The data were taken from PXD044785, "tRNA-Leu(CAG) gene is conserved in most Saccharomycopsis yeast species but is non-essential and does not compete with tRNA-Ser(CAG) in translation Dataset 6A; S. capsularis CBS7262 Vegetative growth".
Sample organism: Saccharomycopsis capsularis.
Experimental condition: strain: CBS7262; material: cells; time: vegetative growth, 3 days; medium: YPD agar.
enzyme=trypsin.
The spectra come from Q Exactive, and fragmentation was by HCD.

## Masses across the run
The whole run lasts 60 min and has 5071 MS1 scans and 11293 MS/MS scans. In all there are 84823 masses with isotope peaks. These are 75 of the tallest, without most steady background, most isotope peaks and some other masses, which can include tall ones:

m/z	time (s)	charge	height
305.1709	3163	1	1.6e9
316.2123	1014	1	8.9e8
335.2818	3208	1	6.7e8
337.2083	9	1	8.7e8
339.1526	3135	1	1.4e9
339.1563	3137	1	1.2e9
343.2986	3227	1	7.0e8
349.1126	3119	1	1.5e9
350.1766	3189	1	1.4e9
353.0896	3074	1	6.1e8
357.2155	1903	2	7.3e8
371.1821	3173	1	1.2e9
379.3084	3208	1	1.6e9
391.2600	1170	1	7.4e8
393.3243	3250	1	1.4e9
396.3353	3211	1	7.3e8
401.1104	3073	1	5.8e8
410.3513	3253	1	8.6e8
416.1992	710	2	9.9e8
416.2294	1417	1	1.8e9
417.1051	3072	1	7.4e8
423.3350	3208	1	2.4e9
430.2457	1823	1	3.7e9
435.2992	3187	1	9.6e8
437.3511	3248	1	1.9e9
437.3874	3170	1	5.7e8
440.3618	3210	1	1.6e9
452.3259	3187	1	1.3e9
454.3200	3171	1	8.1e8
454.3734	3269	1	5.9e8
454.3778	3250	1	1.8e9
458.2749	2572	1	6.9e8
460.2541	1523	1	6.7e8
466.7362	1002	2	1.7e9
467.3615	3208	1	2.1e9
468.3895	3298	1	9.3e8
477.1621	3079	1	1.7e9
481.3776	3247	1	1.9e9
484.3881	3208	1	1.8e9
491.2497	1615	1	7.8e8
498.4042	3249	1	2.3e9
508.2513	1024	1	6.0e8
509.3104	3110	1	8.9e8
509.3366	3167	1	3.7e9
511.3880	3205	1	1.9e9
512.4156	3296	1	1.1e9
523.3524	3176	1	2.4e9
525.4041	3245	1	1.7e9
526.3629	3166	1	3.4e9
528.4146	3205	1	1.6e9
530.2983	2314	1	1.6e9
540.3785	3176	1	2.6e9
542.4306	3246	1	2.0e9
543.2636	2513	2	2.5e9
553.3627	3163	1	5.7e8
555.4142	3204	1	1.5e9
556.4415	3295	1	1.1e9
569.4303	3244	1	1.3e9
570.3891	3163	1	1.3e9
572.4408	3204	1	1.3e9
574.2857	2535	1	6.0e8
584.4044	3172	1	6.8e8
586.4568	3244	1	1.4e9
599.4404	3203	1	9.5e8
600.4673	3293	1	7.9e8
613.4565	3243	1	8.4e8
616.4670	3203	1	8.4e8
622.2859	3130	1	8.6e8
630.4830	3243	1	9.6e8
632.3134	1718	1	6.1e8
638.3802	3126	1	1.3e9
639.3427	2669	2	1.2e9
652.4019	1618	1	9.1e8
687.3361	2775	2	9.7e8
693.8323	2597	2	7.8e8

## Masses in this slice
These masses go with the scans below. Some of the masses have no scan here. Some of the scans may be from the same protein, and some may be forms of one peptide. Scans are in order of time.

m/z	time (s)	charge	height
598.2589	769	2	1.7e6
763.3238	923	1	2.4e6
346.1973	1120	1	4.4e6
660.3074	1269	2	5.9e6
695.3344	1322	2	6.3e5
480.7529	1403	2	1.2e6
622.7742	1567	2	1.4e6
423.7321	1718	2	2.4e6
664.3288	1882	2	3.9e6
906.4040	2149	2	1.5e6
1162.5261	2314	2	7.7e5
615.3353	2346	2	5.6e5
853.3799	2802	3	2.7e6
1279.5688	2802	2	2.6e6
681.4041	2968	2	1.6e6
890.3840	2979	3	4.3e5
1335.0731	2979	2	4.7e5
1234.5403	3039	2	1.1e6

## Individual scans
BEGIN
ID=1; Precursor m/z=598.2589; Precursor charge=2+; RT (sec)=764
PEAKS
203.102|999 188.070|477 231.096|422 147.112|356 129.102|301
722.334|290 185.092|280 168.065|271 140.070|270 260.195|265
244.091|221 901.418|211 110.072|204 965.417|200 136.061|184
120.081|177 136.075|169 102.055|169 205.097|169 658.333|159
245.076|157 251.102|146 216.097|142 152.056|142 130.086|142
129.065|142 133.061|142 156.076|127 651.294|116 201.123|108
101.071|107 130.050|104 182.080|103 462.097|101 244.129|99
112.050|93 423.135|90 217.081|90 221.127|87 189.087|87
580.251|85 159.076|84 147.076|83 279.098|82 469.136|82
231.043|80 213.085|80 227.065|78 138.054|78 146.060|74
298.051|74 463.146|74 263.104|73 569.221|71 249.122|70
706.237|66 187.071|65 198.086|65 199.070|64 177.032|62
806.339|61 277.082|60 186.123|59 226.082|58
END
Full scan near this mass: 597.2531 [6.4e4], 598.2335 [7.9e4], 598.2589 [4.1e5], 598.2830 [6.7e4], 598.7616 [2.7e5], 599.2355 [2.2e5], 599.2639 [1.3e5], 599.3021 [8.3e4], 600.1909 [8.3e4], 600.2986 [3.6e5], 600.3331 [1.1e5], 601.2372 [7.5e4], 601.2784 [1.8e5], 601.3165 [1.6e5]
Match: TEDQAM[Oxidation]EDIK [very high, 99%]
Protein: Alpha-S1-casein (CSN1S1, P02662, Bos taurus), a common contaminant
Assignments: 101.071 immonium Q; 102.055 immonium E; 129.102 y1-H2O; 130.086 y1-NH3; 147.112 y1; 203.102 a2; 213.085 b2-H2O; 231.096 b2; 260.195 y2; 463.146 AM[Oxidation]ED internal; 651.294 y5; 658.333 y6-CH4SO; 722.334 y6; 901.418 y8-CH4SO; 965.417 y8

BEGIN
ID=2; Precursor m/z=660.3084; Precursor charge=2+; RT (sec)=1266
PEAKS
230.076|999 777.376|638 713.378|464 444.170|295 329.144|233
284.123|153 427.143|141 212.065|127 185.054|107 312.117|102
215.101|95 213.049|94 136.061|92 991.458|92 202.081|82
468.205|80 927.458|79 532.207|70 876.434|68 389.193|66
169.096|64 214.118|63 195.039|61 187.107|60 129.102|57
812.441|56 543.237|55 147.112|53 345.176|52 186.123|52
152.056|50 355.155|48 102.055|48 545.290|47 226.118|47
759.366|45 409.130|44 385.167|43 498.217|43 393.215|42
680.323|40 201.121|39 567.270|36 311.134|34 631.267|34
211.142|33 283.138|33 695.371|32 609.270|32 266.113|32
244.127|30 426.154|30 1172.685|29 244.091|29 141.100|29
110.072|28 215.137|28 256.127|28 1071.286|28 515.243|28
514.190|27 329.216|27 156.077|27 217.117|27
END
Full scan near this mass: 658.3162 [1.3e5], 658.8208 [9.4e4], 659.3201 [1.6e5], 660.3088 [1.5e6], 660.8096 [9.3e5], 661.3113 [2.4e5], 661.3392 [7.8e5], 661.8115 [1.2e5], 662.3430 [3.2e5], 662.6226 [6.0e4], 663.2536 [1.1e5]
Match: DNVDVPACEMVK [high, 90%]
Protein: 5-methyltetrahydropteroyltriglutamate--homocysteine S-methyltransferase (DASC09_046730, A0AAV5QT74, Saccharomycopsis crataegensis)
Assignments: 102.055 immonium E; 129.102 y1-H2O; 141.100 PA-CO internal; 147.112 y1; 169.096 PA internal; 186.123 NV-CO internal; 187.107 VD-CO internal; 202.081 a2; 212.065 b2-H2O; 213.049 b2-NH3; 214.118 NV internal; 215.101 VD internal; 230.076 b2; 311.134 b3-H2O; 312.117 b3-NH3; 329.144 b3; 426.154 b4-H2O; 427.143 b4-NH3; 444.170 b4; 515.243 a5; 543.237 b5; 609.270 y5; 876.434 y8; 991.458 y9

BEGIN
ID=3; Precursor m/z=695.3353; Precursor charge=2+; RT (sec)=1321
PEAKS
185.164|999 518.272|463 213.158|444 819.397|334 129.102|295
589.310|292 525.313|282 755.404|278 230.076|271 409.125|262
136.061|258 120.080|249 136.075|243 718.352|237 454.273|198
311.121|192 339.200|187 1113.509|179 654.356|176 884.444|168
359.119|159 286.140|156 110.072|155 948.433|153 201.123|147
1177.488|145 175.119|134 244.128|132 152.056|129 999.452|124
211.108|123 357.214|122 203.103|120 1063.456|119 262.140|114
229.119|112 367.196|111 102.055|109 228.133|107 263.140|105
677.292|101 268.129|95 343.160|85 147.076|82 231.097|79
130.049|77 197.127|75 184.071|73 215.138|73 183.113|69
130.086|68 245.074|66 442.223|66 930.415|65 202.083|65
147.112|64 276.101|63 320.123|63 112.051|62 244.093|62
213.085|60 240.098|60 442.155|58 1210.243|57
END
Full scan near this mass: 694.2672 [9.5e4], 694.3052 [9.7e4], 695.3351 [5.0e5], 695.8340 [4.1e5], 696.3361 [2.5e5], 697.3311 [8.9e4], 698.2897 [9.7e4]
Match: VLNDESE[Methyl]APM[Oxidation]VR [low, 50%]; else VLNDESE[Methyl]AP[Oxidation]MVR [very low, 10%]; else VLNDE[Methyl]SEAPM[Oxidation]VR [very low, 5%]
Same sequence; the site is what is uncertain.
Protein: Deoxyhypusine hydroxylase (LIA1, A0AAV5QVH5, Saccharomycopsis crataegensis), if the peptide is right
Assignments (first sequence): 102.055 immonium E; 175.119 y1; 185.164 a2; 213.158 b2; 343.160 LND internal; 359.119 NDE internal; 442.223 b4; 454.273 y4-CH4SO; 518.272 y4; 525.313 y5-CH4SO; 589.310 y5; 755.404 y7-CH4SO; 819.397 y7; 884.444 y8-CH4SO; 930.415 y8-H2O; 948.433 y8; 1063.456 y9; 1113.509 y10-CH4SO; 1177.488 y10

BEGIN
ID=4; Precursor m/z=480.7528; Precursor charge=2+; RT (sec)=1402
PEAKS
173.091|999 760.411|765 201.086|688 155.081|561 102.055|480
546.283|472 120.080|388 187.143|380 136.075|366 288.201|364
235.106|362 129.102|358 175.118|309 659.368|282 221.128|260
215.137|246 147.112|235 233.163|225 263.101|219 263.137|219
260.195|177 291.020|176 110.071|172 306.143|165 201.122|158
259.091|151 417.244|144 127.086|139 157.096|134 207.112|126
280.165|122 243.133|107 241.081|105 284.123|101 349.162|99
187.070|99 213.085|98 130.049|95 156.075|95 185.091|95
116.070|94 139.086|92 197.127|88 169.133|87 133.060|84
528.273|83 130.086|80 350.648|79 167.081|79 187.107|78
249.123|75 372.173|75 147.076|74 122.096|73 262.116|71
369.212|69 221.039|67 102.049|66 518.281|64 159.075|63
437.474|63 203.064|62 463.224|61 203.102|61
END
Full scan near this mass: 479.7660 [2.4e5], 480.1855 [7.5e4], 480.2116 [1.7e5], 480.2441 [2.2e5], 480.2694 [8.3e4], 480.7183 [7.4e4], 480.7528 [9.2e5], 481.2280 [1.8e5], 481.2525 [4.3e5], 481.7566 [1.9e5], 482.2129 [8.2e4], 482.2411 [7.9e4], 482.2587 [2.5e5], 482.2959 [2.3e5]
Match: not identified

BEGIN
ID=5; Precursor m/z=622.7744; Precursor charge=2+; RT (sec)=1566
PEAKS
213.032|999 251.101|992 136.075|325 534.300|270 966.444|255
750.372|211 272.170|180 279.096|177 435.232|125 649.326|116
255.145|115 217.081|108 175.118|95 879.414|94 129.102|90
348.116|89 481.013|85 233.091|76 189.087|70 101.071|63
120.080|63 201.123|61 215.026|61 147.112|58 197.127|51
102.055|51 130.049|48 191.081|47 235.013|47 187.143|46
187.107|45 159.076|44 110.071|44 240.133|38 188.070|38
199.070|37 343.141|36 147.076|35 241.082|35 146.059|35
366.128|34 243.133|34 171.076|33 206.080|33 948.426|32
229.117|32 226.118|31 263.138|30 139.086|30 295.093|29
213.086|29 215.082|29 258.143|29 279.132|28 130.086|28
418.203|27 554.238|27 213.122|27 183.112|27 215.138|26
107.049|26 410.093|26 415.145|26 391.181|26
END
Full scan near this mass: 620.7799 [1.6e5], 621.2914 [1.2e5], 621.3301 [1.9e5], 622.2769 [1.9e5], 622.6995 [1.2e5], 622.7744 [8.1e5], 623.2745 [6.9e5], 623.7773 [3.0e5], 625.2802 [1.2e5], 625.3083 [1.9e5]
Match: DYSETDVYPR [very high, 99%]
Protein: Chorismate synthase (DASC09_001790, A0AAV5QDU5, Saccharomycopsis crataegensis)
Assignments: 102.055 immonium E; 136.075 immonium Y; 175.118 y1; 189.087 SE-CO internal; 199.070 SE-H2O internal; 217.081 SE internal; 251.101 a2; 255.145 y2-NH3; 263.138 VY internal; 272.170 y2; 279.096 b2; 348.116 b3-H2O; 366.128 b3; 418.203 y3-NH3; 435.232 y3; 534.300 y4; 649.326 y5; 750.372 y6; 879.414 y7; 966.444 y8

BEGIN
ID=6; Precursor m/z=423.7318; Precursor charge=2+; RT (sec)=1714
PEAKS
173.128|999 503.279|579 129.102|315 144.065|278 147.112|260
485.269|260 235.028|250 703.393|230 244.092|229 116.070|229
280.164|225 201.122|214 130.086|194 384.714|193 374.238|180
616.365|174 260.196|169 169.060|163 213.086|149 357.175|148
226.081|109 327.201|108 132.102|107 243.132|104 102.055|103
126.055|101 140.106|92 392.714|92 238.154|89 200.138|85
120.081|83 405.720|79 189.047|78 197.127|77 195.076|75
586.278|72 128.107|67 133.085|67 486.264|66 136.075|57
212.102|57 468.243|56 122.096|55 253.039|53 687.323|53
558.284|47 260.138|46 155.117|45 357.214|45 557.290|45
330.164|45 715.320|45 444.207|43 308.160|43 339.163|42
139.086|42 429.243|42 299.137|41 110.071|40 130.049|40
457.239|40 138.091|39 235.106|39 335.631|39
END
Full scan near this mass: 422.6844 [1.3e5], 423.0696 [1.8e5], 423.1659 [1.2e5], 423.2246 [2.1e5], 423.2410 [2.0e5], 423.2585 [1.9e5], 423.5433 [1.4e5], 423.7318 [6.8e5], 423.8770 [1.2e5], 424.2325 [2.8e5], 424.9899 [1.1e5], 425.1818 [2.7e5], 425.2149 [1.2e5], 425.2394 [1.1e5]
Match: [Acetyl]-TSIENLK [very high, 98%]
Protein: Translation initiation factor eIF1 (DASC09_053930, A0AAV5QVD0, Saccharomycopsis crataegensis)
Assignments: 102.055 immonium E; 116.070 a1; 129.102 y1-H2O; 130.086 y1-NH3; 144.065 b1; 147.112 y1; 213.086 b2-H2O; 260.196 y2; 330.164 SIE internal; 339.163 IEN-H2O internal; 357.175 IEN internal; 357.214 y3-NH3; 374.238 y3; 444.207 SIEN internal; 485.269 y4-H2O; 503.279 y4; 616.365 y5; 703.393 y6

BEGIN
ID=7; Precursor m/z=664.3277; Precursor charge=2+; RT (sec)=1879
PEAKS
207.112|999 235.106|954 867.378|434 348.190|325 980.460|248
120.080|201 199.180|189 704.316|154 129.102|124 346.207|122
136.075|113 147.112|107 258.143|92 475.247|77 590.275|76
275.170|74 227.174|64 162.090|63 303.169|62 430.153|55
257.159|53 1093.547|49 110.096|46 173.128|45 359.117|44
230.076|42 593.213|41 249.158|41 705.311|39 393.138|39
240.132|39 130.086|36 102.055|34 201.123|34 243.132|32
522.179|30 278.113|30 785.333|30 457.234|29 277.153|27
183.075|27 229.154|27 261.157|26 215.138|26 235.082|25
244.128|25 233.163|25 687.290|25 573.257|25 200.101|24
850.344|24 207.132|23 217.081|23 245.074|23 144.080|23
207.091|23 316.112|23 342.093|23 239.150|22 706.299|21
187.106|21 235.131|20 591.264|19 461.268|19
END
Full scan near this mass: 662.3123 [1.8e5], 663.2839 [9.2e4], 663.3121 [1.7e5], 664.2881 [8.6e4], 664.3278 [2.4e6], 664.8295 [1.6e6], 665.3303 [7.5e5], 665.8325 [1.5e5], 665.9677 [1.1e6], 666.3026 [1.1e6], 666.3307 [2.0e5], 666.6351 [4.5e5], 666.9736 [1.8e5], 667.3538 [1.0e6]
Match: SFIIYNDEAQK [very high, 99%]
Protein: V-type proton ATPase catalytic subunit A (DASC09_012880, A0AAV5QGJ1, Saccharomycopsis crataegensis)
Assignments: 102.055 immonium E; 120.080 immonium F; 129.102 y1-H2O; 130.086 y1-NH3; 136.075 immonium Y; 147.112 y1; 199.180 II-CO internal; 200.101 AQ internal; 207.112 a2; 217.081 DE-CO internal; 227.174 II internal; 230.076 ND internal; 233.163 FI-CO internal; 235.106 b2; 245.074 DE internal; 249.158 IY-CO internal; 257.159 y2-H2O; 258.143 y2-NH3; 261.157 FI internal; 275.170 y2; 277.153 IY internal; 278.113 YN internal; 316.112 DEA internal; 346.207 y3; 348.190 b3; 359.117 NDE internal; 393.138 YND internal; 430.153 NDEA internal; 457.234 y4-H2O; 461.268 b4; 475.247 y4; 522.179 YNDE internal; 590.275 y5; 687.290 y6-NH3; 704.316 y6; 850.344 y7-NH3; 867.378 y7; 980.460 y8; 1093.547 y9

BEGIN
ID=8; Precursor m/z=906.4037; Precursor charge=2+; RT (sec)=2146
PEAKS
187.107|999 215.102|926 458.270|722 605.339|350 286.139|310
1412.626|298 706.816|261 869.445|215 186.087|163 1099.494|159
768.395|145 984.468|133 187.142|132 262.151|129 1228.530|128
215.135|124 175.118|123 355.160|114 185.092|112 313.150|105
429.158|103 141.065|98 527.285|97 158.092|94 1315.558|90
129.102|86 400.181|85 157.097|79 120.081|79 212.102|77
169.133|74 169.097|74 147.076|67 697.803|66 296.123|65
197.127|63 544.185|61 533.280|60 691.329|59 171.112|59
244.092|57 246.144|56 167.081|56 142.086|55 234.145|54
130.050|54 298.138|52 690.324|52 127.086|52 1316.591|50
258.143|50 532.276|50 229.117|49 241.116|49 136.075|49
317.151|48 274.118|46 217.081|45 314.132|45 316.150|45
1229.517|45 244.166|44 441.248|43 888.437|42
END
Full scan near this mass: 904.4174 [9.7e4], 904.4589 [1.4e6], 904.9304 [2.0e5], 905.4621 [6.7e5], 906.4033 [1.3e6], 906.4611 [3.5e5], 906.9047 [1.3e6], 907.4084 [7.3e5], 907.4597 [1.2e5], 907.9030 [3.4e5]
Match: no reliable match

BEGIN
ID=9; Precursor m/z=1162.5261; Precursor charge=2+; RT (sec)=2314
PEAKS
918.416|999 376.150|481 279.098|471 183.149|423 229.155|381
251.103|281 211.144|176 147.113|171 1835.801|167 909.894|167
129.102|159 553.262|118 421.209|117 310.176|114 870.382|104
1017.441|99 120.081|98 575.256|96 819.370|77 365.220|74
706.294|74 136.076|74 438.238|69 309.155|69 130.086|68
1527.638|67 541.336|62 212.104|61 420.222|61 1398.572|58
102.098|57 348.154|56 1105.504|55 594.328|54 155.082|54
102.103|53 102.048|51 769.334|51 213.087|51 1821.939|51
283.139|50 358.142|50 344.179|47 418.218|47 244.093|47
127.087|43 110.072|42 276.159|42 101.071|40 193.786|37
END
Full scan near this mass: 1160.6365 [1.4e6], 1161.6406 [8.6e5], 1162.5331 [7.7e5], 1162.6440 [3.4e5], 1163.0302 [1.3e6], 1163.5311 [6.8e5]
Match: no confident match

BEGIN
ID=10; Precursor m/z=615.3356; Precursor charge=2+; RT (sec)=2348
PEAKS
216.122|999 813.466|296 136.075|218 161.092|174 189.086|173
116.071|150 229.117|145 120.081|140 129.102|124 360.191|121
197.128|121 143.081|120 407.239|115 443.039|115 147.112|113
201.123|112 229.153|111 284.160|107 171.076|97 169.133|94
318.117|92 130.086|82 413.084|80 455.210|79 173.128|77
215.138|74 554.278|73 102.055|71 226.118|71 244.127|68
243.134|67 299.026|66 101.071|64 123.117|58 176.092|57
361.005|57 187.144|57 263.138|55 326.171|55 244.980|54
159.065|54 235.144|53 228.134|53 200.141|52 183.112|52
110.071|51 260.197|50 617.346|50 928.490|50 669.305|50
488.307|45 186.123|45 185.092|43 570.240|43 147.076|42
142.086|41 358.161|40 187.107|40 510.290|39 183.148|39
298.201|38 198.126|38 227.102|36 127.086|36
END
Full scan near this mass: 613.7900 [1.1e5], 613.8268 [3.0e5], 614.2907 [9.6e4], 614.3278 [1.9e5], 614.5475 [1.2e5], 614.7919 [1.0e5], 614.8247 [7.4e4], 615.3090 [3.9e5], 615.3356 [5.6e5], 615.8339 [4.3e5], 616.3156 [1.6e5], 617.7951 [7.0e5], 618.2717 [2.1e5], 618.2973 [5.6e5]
Match: STLDPVEQ[Deamidated]VLK [very high, 98%]
Protein: non-chaperonin molecular chaperone ATPase (DASC09_016830, A0AAV5QHV0, Saccharomycopsis crataegensis)
Assignments: 102.055 immonium E; 129.102 y1-H2O; 130.086 y1-NH3; 147.112 y1; 161.092 a2; 171.076 b2-H2O; 189.086 b2; 260.197 y2; 284.160 b3-H2O; 326.171 LDP internal; 358.161 VEQ[Deamidated] internal; 407.239 y7++; 455.210 PVEQ[Deamidated] internal; 488.307 y4; 554.278 PVEQ[Deamidated]V internal; 617.346 y5; 813.466 y7; 928.490 y8

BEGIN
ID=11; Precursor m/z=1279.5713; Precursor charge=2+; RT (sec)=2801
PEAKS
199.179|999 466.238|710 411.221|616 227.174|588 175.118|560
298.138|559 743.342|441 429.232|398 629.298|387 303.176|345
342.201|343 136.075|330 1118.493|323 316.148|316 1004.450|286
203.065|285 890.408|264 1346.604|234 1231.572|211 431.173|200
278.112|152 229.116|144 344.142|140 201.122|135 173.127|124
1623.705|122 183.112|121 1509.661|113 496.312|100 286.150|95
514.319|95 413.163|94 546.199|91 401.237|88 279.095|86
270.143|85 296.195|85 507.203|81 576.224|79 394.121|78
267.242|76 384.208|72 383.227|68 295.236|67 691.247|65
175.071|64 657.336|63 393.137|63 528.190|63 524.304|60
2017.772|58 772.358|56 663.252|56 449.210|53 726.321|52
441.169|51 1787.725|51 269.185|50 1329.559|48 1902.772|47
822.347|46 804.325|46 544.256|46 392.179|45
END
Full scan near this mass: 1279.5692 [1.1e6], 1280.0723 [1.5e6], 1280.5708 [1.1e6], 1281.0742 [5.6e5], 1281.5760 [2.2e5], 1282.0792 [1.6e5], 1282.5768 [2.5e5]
Match: no confident match

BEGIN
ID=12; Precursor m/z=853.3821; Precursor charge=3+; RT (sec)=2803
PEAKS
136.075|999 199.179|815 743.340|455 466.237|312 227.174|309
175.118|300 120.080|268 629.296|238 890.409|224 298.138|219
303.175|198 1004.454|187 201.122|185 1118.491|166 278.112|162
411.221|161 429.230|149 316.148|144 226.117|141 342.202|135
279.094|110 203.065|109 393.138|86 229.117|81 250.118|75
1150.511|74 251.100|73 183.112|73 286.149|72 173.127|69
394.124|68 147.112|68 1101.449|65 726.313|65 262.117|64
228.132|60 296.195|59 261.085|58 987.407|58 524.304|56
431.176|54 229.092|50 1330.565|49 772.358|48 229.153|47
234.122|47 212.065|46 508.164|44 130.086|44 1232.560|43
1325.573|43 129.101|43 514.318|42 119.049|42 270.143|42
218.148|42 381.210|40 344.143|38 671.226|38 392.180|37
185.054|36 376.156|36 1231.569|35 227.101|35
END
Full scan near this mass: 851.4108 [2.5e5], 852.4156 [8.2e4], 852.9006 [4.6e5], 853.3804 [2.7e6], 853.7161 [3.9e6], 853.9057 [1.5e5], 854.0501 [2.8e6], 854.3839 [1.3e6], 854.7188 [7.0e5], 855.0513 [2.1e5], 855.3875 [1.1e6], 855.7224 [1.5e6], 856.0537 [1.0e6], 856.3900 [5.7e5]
Match: not identified

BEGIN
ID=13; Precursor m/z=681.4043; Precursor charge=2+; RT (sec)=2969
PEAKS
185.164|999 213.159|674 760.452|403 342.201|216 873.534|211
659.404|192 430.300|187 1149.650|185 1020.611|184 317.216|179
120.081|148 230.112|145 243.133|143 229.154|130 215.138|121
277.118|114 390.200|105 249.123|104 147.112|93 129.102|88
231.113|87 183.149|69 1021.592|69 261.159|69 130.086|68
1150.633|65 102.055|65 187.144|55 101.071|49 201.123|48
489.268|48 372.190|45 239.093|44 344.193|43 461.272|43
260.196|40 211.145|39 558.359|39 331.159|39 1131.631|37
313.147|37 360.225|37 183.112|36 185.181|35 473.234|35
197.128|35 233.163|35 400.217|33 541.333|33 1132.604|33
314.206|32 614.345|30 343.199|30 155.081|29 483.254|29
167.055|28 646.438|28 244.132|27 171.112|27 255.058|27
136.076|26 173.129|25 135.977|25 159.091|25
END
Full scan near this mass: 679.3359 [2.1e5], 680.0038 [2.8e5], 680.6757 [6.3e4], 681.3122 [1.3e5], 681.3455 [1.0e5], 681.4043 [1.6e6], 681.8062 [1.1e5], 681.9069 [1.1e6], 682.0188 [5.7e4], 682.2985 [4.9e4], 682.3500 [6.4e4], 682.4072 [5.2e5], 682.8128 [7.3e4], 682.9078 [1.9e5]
Match: VLEFLTTQLGLK [very high, 99%]
Protein: Translation initiation factor eIF1 (DASC09_053930, A0AAV5QVD0, Saccharomycopsis crataegensis)
Assignments: 101.071 immonium Q; 102.055 immonium E; 120.081 immonium F; 129.102 y1-H2O; 130.086 y1-NH3; 147.112 y1; 171.112 LG internal; 185.164 a2; 187.144 LT-CO internal; 197.128 LT-H2O internal; 213.159 b2; 215.138 LT internal; 230.112 TQ internal; 233.163 FL-CO internal; 243.133 LE internal; 249.123 EF-CO internal; 260.196 y2; 261.159 FL internal; 277.118 EF internal; 313.147 TTQ-H2O internal; 314.206 a3; 317.216 y3; 331.159 TTQ internal; 342.201 b3; 343.199 TQL internal; 372.190 LEF-H2O internal; 390.200 LEF internal; 400.217 TQLG internal; 430.300 y4; 461.272 a4; 489.268 b4; 541.333 y5-NH3; 558.359 y5; 659.404 y6; 760.452 y7; 873.534 y8; 1020.611 y9; 1131.631 y10-H2O; 1149.650 y10

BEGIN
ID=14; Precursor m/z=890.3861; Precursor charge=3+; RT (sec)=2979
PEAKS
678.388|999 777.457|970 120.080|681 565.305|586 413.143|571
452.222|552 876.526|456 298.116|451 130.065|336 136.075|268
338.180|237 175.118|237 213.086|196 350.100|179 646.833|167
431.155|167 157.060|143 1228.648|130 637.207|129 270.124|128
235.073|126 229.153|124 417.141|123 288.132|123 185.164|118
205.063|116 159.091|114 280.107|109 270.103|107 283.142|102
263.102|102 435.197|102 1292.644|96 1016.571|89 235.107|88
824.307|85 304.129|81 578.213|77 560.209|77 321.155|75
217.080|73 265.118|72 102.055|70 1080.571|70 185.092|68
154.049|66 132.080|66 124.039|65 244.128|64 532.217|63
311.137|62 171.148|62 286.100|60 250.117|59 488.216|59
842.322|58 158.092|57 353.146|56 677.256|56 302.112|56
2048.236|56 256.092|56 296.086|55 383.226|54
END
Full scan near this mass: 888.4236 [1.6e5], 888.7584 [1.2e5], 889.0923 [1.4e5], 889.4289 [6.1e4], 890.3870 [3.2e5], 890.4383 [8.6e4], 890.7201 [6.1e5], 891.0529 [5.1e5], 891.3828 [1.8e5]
Match: EWDFYTGESM[Oxidation]DPDGM[Oxidation]VVLLNYR [very high, 99%]
Protein: Translationally-controlled tumor protein homolog (DASC09_011160, A0AAV5QGK0, Saccharomycopsis crataegensis)
Assignments: 102.055 a1; 120.080 immonium F; 136.075 immonium Y; 158.092 y1-NH3; 159.091 immonium W; 175.118 y1; 185.092 DP-CO internal; 205.063 GM[Oxidation] internal; 213.086 DP internal; 217.080 ES internal; 235.073 SM[Oxidation] internal; 235.107 DF-CO internal; 263.102 DF internal; 265.118 YT internal; 283.142 FY-CO internal; 288.132 a2; 298.116 b2-H2O; 302.112 WD internal; 304.129 GM[Oxidation]V internal; 311.137 FY internal; 321.155 y2-NH3; 338.180 y2; 350.100 SM[Oxidation]D internal; 413.143 b3-H2O; 417.141 PDGM[Oxidation] internal; 431.155 b3; 435.197 y3-NH3; 452.222 y3; 560.209 b4-H2O; 565.305 y4; 646.833 y11++; 678.388 y5; 777.457 y6; 842.322 b6; 876.526 y7; 1080.571 y9

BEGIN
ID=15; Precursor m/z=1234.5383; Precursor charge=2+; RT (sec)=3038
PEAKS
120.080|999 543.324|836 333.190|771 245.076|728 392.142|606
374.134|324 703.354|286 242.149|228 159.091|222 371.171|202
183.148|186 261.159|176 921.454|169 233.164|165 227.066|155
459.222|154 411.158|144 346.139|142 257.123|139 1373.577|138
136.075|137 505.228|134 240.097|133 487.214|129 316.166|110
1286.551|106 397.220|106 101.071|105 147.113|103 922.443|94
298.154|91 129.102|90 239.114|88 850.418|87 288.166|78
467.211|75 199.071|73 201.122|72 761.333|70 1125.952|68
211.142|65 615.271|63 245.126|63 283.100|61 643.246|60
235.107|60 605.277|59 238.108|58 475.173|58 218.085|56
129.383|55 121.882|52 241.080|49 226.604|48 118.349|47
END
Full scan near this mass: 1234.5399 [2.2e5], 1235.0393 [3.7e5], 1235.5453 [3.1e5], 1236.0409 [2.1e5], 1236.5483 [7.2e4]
Match: EDFLQQNGYSSYDAFC[Carbamidomethyl]PIWK [very high, 99%]
Protein: V-type proton ATPase catalytic subunit A (DASC09_012880, A0AAV5QGJ1, Saccharomycopsis crataegensis)
Assignments: 101.071 immonium Q; 120.080 immonium F; 129.102 y1-H2O; 136.075 immonium Y; 147.113 y1; 159.091 immonium W; 183.148 PI-CO internal; 211.142 PI internal; 227.066 b2-H2O; 233.164 FL-CO internal; 242.149 LQ internal; 245.076 b2; 257.123 QQ internal; 261.159 FL internal; 316.166 y2-NH3; 333.190 y2; 371.171 C[Carbamidomethyl]PI internal; 374.134 b3-H2O; 392.142 b3; 397.220 PIW internal; 487.214 b4-H2O; 505.228 b4; 543.324 y4; 615.271 b5-H2O; 703.354 y5; 761.333 b6; 850.418 y6; 921.454 y7

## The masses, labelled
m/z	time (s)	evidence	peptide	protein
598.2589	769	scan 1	TEDQAM[Oxidation]EDIK	CSN1S1 of Bos taurus, a contaminant
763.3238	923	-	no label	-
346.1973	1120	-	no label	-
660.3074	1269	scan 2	DNVDVPACEMVK	5-methyltetrahydropteroyltriglutamate--homocysteine S-methyltransferase (A0AAV5QT74)
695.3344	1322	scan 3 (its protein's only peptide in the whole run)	VLNDESE[Methyl]APM[Oxidation]VR (uncertain)	LIA1, if the peptide is right (rests on one peptide)
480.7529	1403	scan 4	no label	-
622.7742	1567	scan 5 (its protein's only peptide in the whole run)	DYSETDVYPR	Chorismate synthase (A0AAV5QDU5) (rests on one peptide)
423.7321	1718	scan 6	[Acetyl]-TSIENLK	Translation initiation factor eIF1 (A0AAV5QVD0)
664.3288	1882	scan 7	SFIIYNDEAQK	V-type proton ATPase catalytic subunit A (A0AAV5QGJ1)
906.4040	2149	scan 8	no label	-
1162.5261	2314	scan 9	no label	-
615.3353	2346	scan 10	STLDPVEQ[Deamidated]VLK	non-chaperonin molecular chaperone ATPase (A0AAV5QHV0)
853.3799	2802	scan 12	no label	-
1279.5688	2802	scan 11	no label	-
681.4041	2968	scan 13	VLEFLTTQLGLK	Translation initiation factor eIF1 (A0AAV5QVD0)
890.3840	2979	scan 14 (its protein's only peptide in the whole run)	EWDFYTGESM[Oxidation]DPDGM[Oxidation]VVLLNYR	Translationally-controlled tumor protein homolog (A0AAV5QGK0) (rests on one peptide)
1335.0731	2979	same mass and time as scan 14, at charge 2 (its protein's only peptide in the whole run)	EWDFYTGESM[Oxidation]DPDGM[Oxidation]VVLLNYR	Translationally-controlled tumor protein homolog (A0AAV5QGK0) (rests on one peptide)
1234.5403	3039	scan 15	EDFLQQNGYSSYDAFC[Carbamidomethyl]PIWK	V-type proton ATPase catalytic subunit A (A0AAV5QGJ1)

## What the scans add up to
- Scans 6 and 13: 2 peptides of Translation initiation factor eIF1 (DASC09_053930, A0AAV5QVD0, Saccharomycopsis crataegensis). These scans cover residues 2-8 and 89-100 of its 109 residues.
- Scans 7 and 15: 2 peptides of V-type proton ATPase catalytic subunit A (DASC09_012880, A0AAV5QGJ1, Saccharomycopsis crataegensis). These scans cover residues 524-543 and 550-560 of its 617 residues.